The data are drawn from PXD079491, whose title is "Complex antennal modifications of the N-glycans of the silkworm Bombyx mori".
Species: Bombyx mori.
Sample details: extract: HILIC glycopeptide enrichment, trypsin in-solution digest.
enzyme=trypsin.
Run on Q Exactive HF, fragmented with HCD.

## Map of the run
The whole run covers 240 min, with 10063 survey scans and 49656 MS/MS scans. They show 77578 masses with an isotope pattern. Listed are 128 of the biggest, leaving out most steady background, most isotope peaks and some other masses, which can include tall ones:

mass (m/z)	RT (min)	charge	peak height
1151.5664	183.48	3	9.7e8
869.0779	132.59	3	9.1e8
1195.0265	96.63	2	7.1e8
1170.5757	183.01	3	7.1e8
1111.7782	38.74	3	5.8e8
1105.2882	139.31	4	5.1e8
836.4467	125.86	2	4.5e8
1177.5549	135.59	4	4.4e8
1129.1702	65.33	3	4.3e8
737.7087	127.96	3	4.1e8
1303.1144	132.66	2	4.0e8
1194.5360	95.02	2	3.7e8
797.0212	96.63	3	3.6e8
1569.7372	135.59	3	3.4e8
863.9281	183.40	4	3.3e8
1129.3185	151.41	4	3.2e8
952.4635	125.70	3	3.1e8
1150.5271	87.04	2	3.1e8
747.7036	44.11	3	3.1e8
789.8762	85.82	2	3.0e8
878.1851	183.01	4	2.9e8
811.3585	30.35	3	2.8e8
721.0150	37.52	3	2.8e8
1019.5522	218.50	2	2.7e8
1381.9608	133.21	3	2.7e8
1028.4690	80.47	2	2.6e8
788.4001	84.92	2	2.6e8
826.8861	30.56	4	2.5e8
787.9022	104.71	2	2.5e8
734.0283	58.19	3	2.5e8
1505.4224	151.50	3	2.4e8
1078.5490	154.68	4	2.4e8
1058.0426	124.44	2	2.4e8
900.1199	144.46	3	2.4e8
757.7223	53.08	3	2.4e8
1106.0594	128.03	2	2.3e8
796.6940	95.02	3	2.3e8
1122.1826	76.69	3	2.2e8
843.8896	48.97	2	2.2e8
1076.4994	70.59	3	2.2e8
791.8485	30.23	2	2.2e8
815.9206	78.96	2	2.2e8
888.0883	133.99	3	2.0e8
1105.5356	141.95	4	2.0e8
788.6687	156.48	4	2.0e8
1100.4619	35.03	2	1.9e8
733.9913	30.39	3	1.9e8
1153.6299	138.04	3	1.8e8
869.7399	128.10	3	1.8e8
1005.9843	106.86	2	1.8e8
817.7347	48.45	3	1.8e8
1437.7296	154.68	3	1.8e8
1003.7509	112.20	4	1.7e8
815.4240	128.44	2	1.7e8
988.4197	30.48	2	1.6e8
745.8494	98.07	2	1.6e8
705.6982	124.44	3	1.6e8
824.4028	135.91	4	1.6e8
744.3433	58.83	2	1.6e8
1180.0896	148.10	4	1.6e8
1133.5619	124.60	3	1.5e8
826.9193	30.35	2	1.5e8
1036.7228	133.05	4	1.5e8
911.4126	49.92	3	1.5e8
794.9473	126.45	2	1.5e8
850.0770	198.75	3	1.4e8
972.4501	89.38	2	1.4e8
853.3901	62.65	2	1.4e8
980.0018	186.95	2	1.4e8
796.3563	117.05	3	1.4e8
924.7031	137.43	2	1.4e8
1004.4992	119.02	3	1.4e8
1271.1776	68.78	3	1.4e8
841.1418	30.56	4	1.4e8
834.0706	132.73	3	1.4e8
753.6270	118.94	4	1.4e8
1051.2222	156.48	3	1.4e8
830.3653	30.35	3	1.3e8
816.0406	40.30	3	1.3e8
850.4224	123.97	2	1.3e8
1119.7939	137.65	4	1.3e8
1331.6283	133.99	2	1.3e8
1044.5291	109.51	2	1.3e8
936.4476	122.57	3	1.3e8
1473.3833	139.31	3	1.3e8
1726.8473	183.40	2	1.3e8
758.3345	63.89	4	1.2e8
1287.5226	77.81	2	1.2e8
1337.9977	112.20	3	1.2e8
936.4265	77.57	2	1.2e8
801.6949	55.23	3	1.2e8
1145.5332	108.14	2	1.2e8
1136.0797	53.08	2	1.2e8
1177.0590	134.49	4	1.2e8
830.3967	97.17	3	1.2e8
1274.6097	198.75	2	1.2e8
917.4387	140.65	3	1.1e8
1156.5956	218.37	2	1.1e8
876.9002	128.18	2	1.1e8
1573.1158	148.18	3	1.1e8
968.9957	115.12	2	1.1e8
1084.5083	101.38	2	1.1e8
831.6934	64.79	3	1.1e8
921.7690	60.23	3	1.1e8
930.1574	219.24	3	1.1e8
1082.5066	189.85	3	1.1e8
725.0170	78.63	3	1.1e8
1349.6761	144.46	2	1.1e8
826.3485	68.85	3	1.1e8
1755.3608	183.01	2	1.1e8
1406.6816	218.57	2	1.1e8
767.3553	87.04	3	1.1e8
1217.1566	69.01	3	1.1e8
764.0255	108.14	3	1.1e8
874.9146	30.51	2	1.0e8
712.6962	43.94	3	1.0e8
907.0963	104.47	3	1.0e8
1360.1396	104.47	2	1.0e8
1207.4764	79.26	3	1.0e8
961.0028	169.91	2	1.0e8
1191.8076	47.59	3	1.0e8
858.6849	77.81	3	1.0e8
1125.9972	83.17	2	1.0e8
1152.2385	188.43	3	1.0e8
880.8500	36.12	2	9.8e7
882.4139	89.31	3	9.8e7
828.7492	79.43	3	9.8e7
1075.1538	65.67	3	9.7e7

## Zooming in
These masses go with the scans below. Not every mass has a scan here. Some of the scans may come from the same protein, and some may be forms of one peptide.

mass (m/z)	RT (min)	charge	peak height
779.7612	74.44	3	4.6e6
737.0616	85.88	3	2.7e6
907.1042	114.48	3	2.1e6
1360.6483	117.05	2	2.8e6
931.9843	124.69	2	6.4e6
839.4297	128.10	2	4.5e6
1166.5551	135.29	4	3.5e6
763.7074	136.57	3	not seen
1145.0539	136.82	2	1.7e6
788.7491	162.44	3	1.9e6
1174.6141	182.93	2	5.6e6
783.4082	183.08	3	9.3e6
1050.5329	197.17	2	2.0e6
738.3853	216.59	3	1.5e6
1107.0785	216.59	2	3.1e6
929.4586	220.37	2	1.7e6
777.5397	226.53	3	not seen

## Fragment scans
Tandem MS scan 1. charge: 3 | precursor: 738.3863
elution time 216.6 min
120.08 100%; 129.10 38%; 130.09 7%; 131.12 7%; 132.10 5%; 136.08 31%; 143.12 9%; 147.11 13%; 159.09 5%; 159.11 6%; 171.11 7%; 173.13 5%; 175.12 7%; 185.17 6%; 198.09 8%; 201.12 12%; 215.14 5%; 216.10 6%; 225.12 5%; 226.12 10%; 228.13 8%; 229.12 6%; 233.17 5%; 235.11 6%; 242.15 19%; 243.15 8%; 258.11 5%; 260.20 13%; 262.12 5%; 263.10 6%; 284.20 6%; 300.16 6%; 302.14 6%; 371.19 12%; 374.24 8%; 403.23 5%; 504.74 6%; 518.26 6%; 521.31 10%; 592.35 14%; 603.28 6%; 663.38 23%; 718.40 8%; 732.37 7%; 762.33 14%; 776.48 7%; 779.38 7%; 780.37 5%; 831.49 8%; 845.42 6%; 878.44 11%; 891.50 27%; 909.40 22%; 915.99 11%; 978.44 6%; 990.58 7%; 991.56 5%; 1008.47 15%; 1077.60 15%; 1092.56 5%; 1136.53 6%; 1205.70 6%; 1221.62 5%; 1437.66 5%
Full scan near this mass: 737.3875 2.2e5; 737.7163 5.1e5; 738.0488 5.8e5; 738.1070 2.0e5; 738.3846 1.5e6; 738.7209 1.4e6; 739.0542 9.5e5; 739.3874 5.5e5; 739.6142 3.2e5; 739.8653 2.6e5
Fragment matches: 132.10 is y1, 260.20 is y2, 374.24 is y3, 521.31 is y4, 592.35 is y5, 663.38 is y6, 776.48 is y7, 891.50 is y8, 1077.60 is y10, 242.15 is b2, 371.19 is b3, 518.26 is b4, 762.33 is b6, 909.40 is b7, 1008.47 is b8, 1136.53 is b9, 1437.66 is b12, 225.12 is b2-NH3, 732.37 is prec-H2O+++, 198.09 is int QS-H2O, 201.12 is int DI-CO, 216.10 is int QS, 228.13 is int VQ, 229.12 is int DI, 235.11 is int DF-CO, 243.15 is int NK, 258.11 is int QE, 262.12 is int FN, 263.10 is int DF, 300.16 is int DIA, 302.14 is int SVD, 120.08 is Imm-F
Proposed peptide: IQEFEDFVQSVDIAAFNKI [high, 99%]
Protein: Elongation factor 1-beta' (P29522)

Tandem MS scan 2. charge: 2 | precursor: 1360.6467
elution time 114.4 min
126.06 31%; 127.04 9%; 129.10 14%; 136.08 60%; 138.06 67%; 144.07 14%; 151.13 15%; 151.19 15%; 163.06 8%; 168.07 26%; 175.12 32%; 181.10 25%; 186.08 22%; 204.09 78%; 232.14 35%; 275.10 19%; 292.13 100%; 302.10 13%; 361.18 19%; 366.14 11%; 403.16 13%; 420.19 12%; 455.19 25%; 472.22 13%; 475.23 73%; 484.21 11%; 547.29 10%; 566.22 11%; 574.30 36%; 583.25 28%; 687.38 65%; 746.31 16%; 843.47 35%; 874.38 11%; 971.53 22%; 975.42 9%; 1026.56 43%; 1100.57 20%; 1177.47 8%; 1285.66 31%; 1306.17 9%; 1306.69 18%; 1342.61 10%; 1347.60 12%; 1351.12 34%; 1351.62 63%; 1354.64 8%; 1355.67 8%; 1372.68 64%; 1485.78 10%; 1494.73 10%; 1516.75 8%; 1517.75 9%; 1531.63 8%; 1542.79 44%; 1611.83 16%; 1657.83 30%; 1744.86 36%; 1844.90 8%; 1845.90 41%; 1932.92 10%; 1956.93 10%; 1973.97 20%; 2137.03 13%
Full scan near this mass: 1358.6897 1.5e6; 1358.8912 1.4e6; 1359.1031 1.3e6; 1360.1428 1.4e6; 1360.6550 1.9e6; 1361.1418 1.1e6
Fragment matches: 175.12 is y1, 547.29 is y5, 1026.56 is y10, 1516.75 is y14, 1351.12 is prec-NH3++, 1351.62 is prec-NH3++ isotope, 1517.75 is y14 isotope
Proposed peptide: EVMADIQSGGDVTQC[+57.0215]TPPTALSGEVR selected as M+2 [low, 45%]; DDAGPRAAGTGPGPGEGARPGATEGRGER selected as M+1 [very low, 10%]; EVMADIQ[+0.9840]SGGDVTQC[+57.0215]TPPTALSGEVR selected as M+1 [very low, 10%]
Protein: 2-hydroxyacyl-CoA lyase (692884, Q2F5Z5), if the peptide is right

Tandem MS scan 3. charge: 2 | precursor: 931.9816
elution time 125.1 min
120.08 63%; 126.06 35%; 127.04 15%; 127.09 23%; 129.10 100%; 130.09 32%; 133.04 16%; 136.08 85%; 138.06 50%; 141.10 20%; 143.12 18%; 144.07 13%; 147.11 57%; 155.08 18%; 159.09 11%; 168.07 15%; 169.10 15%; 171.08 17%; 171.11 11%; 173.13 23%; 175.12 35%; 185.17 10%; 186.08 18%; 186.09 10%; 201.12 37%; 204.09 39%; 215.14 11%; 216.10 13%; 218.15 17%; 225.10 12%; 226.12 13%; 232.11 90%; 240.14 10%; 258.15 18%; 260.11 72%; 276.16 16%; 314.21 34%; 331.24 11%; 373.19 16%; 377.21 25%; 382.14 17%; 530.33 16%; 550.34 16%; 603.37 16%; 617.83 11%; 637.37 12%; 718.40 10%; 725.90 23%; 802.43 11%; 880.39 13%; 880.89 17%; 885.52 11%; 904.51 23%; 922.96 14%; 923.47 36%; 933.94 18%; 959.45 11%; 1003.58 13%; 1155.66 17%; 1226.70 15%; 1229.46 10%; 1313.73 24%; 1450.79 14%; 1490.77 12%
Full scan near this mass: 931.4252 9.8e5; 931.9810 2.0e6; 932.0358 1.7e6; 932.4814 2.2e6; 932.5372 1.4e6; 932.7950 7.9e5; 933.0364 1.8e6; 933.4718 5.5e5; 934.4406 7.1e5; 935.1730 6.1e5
Fragment matches: 147.11 is y1, 276.16 is y2, 377.21 is y3, 603.37 is y5, 718.40 is y6, 904.51 is y8, 1003.58 is y9, 1490.77 is y13, 802.43 is y14++, 260.11 is b2, 373.19 is b3, 959.45 is b8, 129.10 is y1-H2O, 130.09 is y1-NH3, 258.15 is y2-H2O, 133.04 is a1, 232.11 is a2, 923.47 is prec-NH3++
Proposed peptide: C[+57.0215]VIEDDKVSVDLLTEK [high, 99%]
Protein: Elongation factor 1-beta' (P29522)

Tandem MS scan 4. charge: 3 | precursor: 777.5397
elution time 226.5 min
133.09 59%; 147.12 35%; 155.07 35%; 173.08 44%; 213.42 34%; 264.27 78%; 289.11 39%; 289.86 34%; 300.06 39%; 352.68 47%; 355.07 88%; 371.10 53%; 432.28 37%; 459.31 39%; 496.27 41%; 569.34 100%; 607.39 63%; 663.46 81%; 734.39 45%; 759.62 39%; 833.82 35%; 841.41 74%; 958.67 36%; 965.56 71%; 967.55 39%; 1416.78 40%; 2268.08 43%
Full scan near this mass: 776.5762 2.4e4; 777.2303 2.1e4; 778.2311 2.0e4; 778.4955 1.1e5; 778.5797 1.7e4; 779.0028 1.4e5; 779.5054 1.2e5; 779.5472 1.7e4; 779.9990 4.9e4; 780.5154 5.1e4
Fragment matches: -
Proposed peptide: none found

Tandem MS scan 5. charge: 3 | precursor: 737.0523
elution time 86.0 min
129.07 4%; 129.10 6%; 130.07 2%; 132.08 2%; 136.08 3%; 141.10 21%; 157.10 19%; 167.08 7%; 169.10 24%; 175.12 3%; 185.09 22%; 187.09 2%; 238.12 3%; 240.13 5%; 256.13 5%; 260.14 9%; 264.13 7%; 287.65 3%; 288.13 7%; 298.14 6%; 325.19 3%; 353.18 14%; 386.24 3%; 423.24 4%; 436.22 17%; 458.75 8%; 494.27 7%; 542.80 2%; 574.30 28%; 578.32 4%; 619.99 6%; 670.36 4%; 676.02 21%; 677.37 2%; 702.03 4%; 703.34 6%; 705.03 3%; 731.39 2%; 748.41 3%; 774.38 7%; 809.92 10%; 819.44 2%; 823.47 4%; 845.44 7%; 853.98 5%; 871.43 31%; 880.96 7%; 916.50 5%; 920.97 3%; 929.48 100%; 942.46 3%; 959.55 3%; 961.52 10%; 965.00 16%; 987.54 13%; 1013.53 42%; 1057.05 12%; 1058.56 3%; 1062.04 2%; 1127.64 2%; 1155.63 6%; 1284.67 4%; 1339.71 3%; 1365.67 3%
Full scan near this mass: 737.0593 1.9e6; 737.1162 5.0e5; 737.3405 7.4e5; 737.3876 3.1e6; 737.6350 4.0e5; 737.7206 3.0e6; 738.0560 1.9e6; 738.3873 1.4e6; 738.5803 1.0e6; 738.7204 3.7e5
Fragment matches: 386.24 is y4, 823.47 is y9, 853.98 is y19++, 961.52 is y21++, 288.13 is b2, 129.10 is y1-H2O, 260.14 is a2, 731.39 is prec-NH3+++
Proposed peptide: TWSQGTSPLTAGAKPTAPAPAAK [low, 60%]
Protein: Elongation factor 1-beta' (P29522), if the peptide is right

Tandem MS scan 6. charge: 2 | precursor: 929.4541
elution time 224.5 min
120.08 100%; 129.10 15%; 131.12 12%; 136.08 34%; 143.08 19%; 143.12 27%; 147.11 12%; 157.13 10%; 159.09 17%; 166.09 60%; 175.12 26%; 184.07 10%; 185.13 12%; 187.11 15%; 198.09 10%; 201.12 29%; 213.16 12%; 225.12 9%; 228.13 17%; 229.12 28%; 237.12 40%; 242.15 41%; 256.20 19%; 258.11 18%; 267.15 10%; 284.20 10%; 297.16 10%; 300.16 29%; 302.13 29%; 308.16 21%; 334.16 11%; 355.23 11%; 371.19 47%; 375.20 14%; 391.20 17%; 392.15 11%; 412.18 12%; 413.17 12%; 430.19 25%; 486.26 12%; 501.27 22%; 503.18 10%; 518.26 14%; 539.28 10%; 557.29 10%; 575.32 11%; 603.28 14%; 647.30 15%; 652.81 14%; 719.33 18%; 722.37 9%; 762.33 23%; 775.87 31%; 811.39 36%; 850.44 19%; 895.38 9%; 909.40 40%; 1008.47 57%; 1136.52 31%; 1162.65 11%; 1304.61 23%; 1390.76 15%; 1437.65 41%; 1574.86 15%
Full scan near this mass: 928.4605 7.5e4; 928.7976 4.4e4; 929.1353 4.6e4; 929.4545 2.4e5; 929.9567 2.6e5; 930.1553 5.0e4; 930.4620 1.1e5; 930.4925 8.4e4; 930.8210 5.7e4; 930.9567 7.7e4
Against scan 1, the neutral mass is about 355.24 Da lighter. Shared peaks include that scan's b2, b3, b4, b6, b7, b8, b9 and b12. Moved by the same mass: that scan's y10 to 722.37 (y7 here).
Fragment matches: 166.09 is y1, 237.12 is y2, 308.16 is y3, 722.37 is y7, 850.44 is y8, 242.15 is b2, 371.19 is b3, 518.26 is b4, 647.30 is b5, 762.33 is b6, 909.40 is b7, 1008.47 is b8, 1136.52 is b9, 1437.65 is b12, 225.12 is b2-NH3, 1304.61 is b11-H2O, 143.08 is int AA, 157.13 is int IA-CO, 185.13 is int IA, 187.11 is int SV, 201.12 is int DI-CO, 228.13 is int VQ, 229.12 is int DI, 258.11 is int QE, 300.16 is int DIA, 302.13 is int SVD, 375.20 is int FVQ, 392.15 is int FED, 430.19 is int QSVD, 120.08 is Imm-F
Proposed peptide: IQEFEDFVQSVDIAAF [high, 99%]
Protein: Elongation factor 1-beta' (P29522)

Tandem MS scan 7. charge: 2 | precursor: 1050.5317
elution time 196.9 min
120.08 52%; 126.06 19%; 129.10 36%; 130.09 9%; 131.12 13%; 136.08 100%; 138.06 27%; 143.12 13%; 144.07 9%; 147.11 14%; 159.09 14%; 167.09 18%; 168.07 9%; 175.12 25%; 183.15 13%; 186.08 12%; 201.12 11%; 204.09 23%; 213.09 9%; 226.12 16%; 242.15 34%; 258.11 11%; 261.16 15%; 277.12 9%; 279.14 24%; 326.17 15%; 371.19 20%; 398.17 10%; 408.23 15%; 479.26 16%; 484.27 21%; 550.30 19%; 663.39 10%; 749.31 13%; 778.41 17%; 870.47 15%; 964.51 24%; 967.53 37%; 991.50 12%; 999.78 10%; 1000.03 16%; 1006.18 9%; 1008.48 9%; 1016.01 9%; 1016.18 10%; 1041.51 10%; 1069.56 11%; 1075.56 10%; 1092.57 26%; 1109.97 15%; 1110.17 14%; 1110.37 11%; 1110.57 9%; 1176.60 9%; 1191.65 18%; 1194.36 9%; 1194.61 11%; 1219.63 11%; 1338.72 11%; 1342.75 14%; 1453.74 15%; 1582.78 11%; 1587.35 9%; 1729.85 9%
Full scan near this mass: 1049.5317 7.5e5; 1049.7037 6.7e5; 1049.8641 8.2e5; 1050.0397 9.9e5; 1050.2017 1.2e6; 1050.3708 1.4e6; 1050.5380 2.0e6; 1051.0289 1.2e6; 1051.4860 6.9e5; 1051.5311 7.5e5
Against scan 1, this peptide measures about 113.09 Da lighter. Shared peaks include that scan's b2, b3 and b8. Shifted by that mass: scan 1's y2 to 147.11 (y1 here), y3 to 261.16 (y2 here), y4 to 408.23 (y3 here), y5 to 479.26 (y4 here), y6 to 550.30 (y5 here).
Fragment matches: 147.11 is y1, 261.16 is y2, 408.23 is y3, 479.26 is y4, 550.30 is y5, 663.39 is y6, 778.41 is y7, 964.51 is y9, 1092.57 is y10, 1191.65 is y11, 1338.72 is y12, 1453.74 is y13, 1582.78 is y14, 1729.85 is y15, 242.15 is b2, 371.19 is b3, 1008.48 is b8, 129.10 is y1-H2O, 130.09 is y1-NH3, 1041.51 is prec-H2O++, 120.08 is Imm-F
Proposed peptide: IQEFEDFVQSVDIAAFNK [high, 99%]
Protein: Elongation factor 1-beta' (P29522)

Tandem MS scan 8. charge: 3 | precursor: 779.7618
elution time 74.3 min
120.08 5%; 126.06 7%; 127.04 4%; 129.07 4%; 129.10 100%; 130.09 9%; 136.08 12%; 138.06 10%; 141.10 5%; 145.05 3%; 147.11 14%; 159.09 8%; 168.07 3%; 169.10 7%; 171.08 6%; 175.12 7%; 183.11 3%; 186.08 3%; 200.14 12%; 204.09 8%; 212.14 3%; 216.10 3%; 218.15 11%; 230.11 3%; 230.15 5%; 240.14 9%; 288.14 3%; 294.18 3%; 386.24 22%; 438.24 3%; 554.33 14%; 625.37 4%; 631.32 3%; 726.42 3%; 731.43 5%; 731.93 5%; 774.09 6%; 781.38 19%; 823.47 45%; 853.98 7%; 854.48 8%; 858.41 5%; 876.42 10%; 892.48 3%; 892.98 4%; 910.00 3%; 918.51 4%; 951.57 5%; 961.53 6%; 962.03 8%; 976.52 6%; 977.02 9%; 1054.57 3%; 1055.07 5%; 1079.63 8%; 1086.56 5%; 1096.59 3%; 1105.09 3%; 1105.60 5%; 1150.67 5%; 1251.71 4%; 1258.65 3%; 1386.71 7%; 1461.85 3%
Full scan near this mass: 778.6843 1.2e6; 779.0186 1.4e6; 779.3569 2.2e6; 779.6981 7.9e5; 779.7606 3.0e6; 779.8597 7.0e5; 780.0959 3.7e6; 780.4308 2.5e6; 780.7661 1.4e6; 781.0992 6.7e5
Fragment matches: 147.11 is y1, 218.15 is y2, 386.24 is y4, 554.33 is y6, 625.37 is y7, 726.42 is y8, 823.47 is y9, 951.57 is y10, 1079.63 is y12, 1150.67 is y13, 1251.71 is y14, 1461.85 is y16, 731.43 is y16++, 853.98 is y19++, 961.53 is y21++, 1054.57 is y22++, 1105.09 is y23++, 230.15 is b2, 631.32 is b5, 876.42 is b8, 1086.56 is b10, 1258.65 is b12, 1386.71 is b14, 892.48 is b18++, 976.52 is b20++, 129.10 is y1-H2O, 130.09 is y1-NH3, 200.14 is y2-H2O, 212.14 is b2-H2O, 858.41 is b8-H2O, 129.07 is int AG, 141.10 is int AP-CO, 169.10 is int AP, 216.10 is int SQ, 230.11 is int TAG, 240.14 is int APA, 288.14 is int TW, 438.24 is int PTAPA, 159.09 is Imm-W, 731.93 is y16++ isotope, 854.48 is y19++ isotope, 892.98 is b18++ isotope, 962.03 is y21++ isotope, 977.02 is b20++ isotope, 1055.07 is y22++ isotope, 1105.60 is y23++ isotope
Proposed peptide: KTWSQGTSPLTAGAKPTAPAPAAK [high, 99%]
Protein: Elongation factor 1-beta' (P29522)

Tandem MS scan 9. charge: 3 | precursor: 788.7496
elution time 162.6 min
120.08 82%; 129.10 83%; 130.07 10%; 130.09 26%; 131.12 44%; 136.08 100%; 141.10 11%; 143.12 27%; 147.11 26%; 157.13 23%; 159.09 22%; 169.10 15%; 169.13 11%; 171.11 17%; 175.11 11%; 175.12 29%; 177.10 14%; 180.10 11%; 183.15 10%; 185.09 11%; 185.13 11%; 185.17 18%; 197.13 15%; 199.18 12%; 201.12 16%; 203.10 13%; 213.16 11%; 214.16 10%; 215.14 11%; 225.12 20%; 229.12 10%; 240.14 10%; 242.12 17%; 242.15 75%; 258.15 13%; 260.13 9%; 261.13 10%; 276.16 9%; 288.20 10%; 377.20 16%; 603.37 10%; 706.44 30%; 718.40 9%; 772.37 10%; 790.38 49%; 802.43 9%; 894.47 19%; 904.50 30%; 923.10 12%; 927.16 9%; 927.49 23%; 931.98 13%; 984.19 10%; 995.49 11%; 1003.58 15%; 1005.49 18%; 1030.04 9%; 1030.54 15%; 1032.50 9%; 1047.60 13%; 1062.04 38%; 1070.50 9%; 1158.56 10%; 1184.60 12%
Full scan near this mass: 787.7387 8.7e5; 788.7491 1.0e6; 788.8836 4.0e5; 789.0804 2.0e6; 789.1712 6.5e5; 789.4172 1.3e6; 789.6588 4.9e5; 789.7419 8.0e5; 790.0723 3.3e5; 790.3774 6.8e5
Against scan 3, the neutral mass is about 501.28 Da heavier. Shared peaks include that scan's y1, y2, y3, y5, y6, y8, y9 and y14++.
Fragment matches: 147.11 is y1, 276.16 is y2, 377.20 is y3, 603.37 is y5, 718.40 is y6, 904.50 is y8, 1003.58 is y9, 802.43 is y14++, 931.98 is y16++, 1005.49 is y17++, 1062.04 is y18++, 242.15 is b2, 129.10 is y1-H2O, 130.09 is y1-NH3, 258.15 is y2-H2O, 180.10 is y3-H2O++, 1030.04 is y18-CH4SO++, 225.12 is b2-NH3, 214.16 is a2, 1030.54 is y18-CH4SO++ isotope
Proposed peptide: LQIM[+15.9949]C[+57.0215]VIEDDKVSVDLLTEK [high, 99%]
Protein: Elongation factor 1-beta' (P29522)

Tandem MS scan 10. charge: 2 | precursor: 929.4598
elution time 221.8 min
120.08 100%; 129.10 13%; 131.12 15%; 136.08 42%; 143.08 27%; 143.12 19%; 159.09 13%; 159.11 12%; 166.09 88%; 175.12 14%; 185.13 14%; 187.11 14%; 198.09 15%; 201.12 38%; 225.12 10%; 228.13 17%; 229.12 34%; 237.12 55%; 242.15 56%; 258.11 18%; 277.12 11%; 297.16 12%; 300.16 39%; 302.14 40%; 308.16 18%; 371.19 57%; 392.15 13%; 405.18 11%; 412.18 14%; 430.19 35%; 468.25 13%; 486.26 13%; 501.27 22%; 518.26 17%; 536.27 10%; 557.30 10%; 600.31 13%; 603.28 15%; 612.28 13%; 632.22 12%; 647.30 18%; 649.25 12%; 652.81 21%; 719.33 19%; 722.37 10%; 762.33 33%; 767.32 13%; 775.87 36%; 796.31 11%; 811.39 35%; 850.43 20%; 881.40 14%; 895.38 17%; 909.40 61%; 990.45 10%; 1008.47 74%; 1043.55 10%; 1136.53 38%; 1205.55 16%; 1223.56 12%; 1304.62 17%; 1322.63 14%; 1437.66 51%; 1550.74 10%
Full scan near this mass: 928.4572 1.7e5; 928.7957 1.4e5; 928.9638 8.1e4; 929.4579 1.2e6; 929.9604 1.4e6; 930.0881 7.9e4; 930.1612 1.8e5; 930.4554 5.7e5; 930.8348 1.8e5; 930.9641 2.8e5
Same precursor as scan 6, but 3 min earlier. Recurring here: that scan's b8, b9, b12, y1, y2, y3, y7 and y8.
Fragment matches: 166.09 is y1, 237.12 is y2, 308.16 is y3, 536.27 is y5, 722.37 is y7, 850.43 is y8, 242.15 is b2, 371.19 is b3, 518.26 is b4, 647.30 is b5, 762.33 is b6, 909.40 is b7, 1008.47 is b8, 1136.53 is b9, 1223.56 is b10, 1322.63 is b11, 1437.66 is b12, 1550.74 is b13, 225.12 is b2-NH3, 990.45 is b8-H2O, 1205.55 is b10-H2O, 1304.62 is b11-H2O, 881.40 is a7, 143.08 is int AA, 159.11 is int SV-CO, 185.13 is int IA, 187.11 is int SV, 201.12 is int DI-CO, 228.13 is int VQ, 229.12 is int DI, 258.11 is int QE, 277.12 is int EF, 300.16 is int DIA, 302.14 is int SVD, 392.15 is int FED, 405.18 is int QEF, 430.19 is int QSVD, 120.08 is Imm-F
Proposed peptide: IQEFEDFVQSVDIAAF [high, 99%]
Protein: Elongation factor 1-beta' (P29522)

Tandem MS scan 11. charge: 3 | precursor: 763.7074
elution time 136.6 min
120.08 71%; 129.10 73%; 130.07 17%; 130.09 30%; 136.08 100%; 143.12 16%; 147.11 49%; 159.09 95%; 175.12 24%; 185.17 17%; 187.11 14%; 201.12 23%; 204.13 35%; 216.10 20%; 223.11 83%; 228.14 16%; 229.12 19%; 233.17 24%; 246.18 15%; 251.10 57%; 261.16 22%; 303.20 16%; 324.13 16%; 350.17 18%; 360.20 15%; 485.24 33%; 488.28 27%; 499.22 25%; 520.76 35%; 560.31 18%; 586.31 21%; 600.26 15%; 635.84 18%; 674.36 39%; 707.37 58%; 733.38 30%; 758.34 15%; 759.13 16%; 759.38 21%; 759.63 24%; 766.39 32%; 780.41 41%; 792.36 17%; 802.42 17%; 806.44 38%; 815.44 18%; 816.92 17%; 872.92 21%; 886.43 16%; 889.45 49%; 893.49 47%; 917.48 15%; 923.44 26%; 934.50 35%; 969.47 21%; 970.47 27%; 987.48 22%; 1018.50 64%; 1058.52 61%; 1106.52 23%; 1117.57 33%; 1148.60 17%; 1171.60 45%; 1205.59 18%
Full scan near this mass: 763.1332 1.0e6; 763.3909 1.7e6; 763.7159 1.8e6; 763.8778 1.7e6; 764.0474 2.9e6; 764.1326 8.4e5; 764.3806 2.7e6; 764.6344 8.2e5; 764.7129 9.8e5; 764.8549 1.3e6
Fragment matches: 147.11 is y1, 204.13 is y2, 303.20 is y3, 560.31 is y5, 707.37 is y6, 806.44 is y7, 934.50 is y8, 1148.60 is y10, 766.39 is y14++, 816.92 is y15++, 970.47 is y18++, 251.10 is b2, 350.17 is b3, 758.34 is b7, 129.10 is y1-H2O, 130.09 is y1-NH3, 187.11 is y2-NH3, 917.48 is y8-NH3, 223.11 is a2, 499.22 is int PSQAD, 120.08 is Imm-F, 136.08 is Imm-Y
Proposed peptide: SYVSGYTPSQADVQVFEQVGK [high, 99%]
Protein: Elongation factor 1-beta' (P29522)

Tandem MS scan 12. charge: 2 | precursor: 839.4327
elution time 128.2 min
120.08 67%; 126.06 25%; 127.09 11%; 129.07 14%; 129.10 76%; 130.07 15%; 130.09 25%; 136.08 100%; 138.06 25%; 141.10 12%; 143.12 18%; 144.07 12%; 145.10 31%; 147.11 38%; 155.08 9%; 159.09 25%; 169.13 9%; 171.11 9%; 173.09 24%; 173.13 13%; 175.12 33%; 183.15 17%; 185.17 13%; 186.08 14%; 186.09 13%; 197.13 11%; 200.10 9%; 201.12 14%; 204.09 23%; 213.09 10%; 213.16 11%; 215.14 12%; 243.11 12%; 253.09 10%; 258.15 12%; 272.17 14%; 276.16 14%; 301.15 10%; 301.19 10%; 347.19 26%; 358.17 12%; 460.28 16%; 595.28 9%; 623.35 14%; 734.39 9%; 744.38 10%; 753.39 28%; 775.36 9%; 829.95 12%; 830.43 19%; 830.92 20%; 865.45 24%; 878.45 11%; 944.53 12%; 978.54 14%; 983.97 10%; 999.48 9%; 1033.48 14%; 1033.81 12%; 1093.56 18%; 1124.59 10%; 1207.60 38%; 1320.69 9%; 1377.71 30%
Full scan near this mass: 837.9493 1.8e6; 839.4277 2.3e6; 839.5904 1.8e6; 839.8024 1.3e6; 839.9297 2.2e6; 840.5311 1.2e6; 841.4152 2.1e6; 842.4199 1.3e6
Fragment matches: 147.11 is y1, 276.16 is y2, 347.19 is y3, 460.28 is y4, 623.35 is y5, 865.45 is y7, 978.54 is y8, 1093.56 is y9, 1207.60 is y10, 1320.69 is y11, 1377.71 is y12, 753.39 is y13++, 173.09 is b2, 301.15 is b3, 358.17 is b4, 129.10 is y1-H2O, 130.09 is y1-NH3, 258.15 is y2-H2O, 744.38 is y13-H2O++, 155.08 is b2-H2O, 145.10 is a2, 830.43 is prec-H2O++, 830.92 is prec-NH3++, 143.12 is int GL-CO, 171.11 is int GL, 186.09 is int QG, 200.10 is int AQ, 243.11 is int NQ, 136.08 is Imm-Y
Proposed peptide: TAQGLNDLNQYLAEK [high, 99%]
Protein: Elongation factor 1-beta' (P29522)

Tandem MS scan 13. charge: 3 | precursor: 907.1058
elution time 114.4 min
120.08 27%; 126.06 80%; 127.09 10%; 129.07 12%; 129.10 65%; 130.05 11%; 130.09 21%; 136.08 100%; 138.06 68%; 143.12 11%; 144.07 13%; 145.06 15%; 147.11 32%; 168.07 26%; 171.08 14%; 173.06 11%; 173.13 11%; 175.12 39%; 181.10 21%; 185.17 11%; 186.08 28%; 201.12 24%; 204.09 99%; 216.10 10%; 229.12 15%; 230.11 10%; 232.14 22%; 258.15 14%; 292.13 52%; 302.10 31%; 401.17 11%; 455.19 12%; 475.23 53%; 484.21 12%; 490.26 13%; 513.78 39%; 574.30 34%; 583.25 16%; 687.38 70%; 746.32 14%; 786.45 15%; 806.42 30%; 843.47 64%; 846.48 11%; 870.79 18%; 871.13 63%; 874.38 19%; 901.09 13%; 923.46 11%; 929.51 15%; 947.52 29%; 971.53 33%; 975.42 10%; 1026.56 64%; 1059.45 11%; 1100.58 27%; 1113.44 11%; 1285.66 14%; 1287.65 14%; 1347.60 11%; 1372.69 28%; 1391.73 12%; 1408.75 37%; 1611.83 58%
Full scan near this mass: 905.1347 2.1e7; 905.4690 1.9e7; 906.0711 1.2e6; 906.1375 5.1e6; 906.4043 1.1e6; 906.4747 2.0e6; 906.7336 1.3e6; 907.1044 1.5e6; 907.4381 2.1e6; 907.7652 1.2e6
Fragment matches: 175.12 is y1, 929.51 is y9, 1026.56 is y10, 513.78 is y10++, 1287.65 is y12, 229.12 is b2, 201.12 is a2, 901.09 is prec-NH3+++
Proposed peptide: EVMADIQSGGDVTQC[+57.0215]TPPTALSGEVR selected as M+1 [low, 55%]
Protein: 2-hydroxyacyl-CoA lyase (692884, Q2F5Z5), if the peptide is right

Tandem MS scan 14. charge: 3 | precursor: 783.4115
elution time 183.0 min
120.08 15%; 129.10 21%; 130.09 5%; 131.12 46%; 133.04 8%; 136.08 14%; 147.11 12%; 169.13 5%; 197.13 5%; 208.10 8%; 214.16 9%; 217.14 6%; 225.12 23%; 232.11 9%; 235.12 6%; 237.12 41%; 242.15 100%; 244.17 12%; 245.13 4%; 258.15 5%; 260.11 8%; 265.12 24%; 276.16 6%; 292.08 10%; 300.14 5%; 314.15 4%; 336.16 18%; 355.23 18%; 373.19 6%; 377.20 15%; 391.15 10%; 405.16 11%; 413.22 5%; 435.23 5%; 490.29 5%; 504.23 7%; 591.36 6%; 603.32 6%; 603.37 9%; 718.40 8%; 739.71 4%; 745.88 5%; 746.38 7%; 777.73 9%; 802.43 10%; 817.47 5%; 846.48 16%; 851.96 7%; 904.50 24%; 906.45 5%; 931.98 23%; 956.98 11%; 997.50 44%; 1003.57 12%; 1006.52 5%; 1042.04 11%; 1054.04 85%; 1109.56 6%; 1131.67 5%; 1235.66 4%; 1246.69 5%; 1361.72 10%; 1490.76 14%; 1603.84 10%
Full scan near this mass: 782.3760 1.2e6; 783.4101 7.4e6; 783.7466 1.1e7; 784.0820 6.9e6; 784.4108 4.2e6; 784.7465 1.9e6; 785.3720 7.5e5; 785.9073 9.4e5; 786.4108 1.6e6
Compared with scan 9, this peptide measures about 16.01 Da lighter. Shared peaks include scan 9's y2, y3, y5, y6, y8, y9, y14++ and y16++. Moved by the same mass, divided by the ion's charge: that scan's y17++ to 997.50, y18++ to 1054.04.
Fragment matches: 147.11 is y1, 276.16 is y2, 377.20 is y3, 490.29 is y4, 603.37 is y5, 718.40 is y6, 817.47 is y7, 904.50 is y8, 1003.57 is y9, 1131.67 is y10, 1246.69 is y11, 1361.72 is y12, 1490.76 is y13, 745.88 is y13++, 1603.84 is y14, 802.43 is y14++, 851.96 is y15++, 931.98 is y16++, 997.50 is y17++, 1054.04 is y18++, 242.15 is b2, 355.23 is b3, 129.10 is y1-H2O, 130.09 is y1-NH3, 258.15 is y2-H2O, 1109.56 is y19-NH3++, 225.12 is b2-NH3, 214.16 is a2, 777.73 is prec-NH3+++, 217.14 is int IM-CO, 232.11 is int C[+57.0215]V-CO, 245.13 is int IM, 260.11 is int C[+57.0215]V, 292.08 is int MC[+57.0215], 373.19 is int QIM, 391.15 is int MC[+57.0215]V, 405.16 is int IMC[+57.0215], 504.23 is int IMC[+57.0215]V, 133.04 is Imm-C(cam), 746.38 is y13++ isotope
Proposed peptide: LQIMC[+57.0215]VIEDDKVSVDLLTEK [high, 99%]
Protein: Elongation factor 1-beta' (P29522)

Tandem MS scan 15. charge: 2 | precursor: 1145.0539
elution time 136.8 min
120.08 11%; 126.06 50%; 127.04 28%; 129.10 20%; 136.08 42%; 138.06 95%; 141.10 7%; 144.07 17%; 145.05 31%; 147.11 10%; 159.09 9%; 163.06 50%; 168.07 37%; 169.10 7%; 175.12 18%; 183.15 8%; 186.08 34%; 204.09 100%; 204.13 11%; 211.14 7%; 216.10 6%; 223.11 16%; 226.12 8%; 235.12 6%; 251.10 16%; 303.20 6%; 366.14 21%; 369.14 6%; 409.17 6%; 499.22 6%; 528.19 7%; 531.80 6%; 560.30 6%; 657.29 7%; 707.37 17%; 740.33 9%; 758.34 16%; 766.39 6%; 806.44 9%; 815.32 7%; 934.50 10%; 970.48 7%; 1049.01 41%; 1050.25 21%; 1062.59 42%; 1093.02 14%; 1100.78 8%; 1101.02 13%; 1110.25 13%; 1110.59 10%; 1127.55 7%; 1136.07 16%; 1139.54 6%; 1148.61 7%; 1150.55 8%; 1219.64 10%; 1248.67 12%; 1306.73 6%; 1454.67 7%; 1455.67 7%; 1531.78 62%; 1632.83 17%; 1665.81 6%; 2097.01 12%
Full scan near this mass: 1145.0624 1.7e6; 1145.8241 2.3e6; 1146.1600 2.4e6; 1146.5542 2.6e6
Same neutral mass as scan 11, in a different charge state and at about the same time. Shared peaks include scan 11's y3, y5, y6, y7, y8, y10, y14++ and y18++.
Fragment matches: 147.11 is y1, 204.13 is y2, 303.20 is y3, 560.30 is y5, 707.37 is y6, 806.44 is y7, 934.50 is y8, 1148.61 is y10, 1219.64 is y11, 1531.78 is y14, 766.39 is y14++, 1632.83 is y15, 970.48 is y18++, 251.10 is b2, 657.29 is b6, 758.34 is b7, 129.10 is y1-H2O, 740.33 is b7-H2O, 223.11 is a2, 409.17 is int SGYT, 499.22 is int PSQAD, 120.08 is Imm-F, 136.08 is Imm-Y
Proposed peptide: SYVSGYTPSQADVQVFEQVGK [high, 99%]
Protein: Elongation factor 1-beta' (P29522)

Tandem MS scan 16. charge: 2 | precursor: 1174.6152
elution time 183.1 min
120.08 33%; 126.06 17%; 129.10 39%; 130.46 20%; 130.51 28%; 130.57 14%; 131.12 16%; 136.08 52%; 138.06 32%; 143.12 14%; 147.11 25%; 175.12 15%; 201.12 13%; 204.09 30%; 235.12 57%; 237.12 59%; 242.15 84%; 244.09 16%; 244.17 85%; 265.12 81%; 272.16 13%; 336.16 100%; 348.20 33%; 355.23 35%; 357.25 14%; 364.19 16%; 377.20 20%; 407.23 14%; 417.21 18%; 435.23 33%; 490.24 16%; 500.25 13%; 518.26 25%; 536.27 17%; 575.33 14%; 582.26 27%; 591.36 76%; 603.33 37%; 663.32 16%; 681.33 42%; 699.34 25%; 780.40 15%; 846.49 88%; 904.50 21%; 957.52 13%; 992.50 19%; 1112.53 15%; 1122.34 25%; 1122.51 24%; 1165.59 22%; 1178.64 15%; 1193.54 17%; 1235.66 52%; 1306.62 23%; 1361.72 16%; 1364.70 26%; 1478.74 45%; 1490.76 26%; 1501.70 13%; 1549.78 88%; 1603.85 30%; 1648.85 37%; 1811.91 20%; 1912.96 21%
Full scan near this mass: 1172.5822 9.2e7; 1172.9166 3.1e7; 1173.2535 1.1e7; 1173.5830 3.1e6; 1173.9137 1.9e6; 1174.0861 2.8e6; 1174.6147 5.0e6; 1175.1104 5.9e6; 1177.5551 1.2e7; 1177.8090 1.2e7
The same neutral mass as scan 14, in a different charge state and at about the same time. Recurring here: that scan's b2, b3, y1, y3, y8, y12, y13 and y14.
Fragment matches: 147.11 is y1, 377.20 is y3, 904.50 is y8, 1361.72 is y12, 1490.76 is y13, 1603.85 is y14, 242.15 is b2, 355.23 is b3, 129.10 is y1-H2O
Proposed peptide: LQIMC[+57.0215]VIEDDKVSVDLLTEK [fairly high, 90%]
Protein: Elongation factor 1-beta' (P29522)

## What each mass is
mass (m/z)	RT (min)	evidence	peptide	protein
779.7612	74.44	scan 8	KTWSQGTSPLTAGAKPTAPAPAAK	Elongation factor 1-beta' (P29522)
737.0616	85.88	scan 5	TWSQGTSPLTAGAKPTAPAPAAK (uncertain)	Elongation factor 1-beta' (P29522), if the peptide is right
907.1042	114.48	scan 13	EVMADIQSGGDVTQC[+57.0215]TPPTALSGEVR selected as M+1 (uncertain)	2-hydroxyacyl-CoA lyase (Q2F5Z5), if the peptide is right
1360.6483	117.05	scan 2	EVMADIQSGGDVTQC[+57.0215]TPPTALSGEVR selected as M+2 (only a guess)	2-hydroxyacyl-CoA lyase (Q2F5Z5), if the peptide is right
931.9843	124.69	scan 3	C[+57.0215]VIEDDKVSVDLLTEK	Elongation factor 1-beta' (P29522)
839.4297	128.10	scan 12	TAQGLNDLNQYLAEK	Elongation factor 1-beta' (P29522)
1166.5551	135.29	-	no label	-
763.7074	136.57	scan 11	SYVSGYTPSQADVQVFEQVGK	Elongation factor 1-beta' (P29522)
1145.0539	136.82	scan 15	SYVSGYTPSQADVQVFEQVGK	Elongation factor 1-beta' (P29522)
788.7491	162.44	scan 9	LQIM[+15.9949]C[+57.0215]VIEDDKVSVDLLTEK	Elongation factor 1-beta' (P29522)
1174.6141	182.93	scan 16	LQIMC[+57.0215]VIEDDKVSVDLLTEK	Elongation factor 1-beta' (P29522)
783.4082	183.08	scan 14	LQIMC[+57.0215]VIEDDKVSVDLLTEK	Elongation factor 1-beta' (P29522)
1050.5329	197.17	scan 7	IQEFEDFVQSVDIAAFNK	Elongation factor 1-beta' (P29522)
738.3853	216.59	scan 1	IQEFEDFVQSVDIAAFNKI	Elongation factor 1-beta' (P29522)
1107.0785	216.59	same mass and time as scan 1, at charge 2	IQEFEDFVQSVDIAAFNKI	Elongation factor 1-beta' (P29522)
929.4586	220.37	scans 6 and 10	IQEFEDFVQSVDIAAF	Elongation factor 1-beta' (P29522)
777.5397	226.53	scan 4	no label	-

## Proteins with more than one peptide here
- Scans 1, 3, 6, 7, 8, 9, 10, 11, 12, 14, 15 and 16: 8 peptides of Elongation factor 1-beta' (P29522). These scans cover residues 8-43, 68-91 and 184-222 of its 222 residues. Scan 5 may belong here too.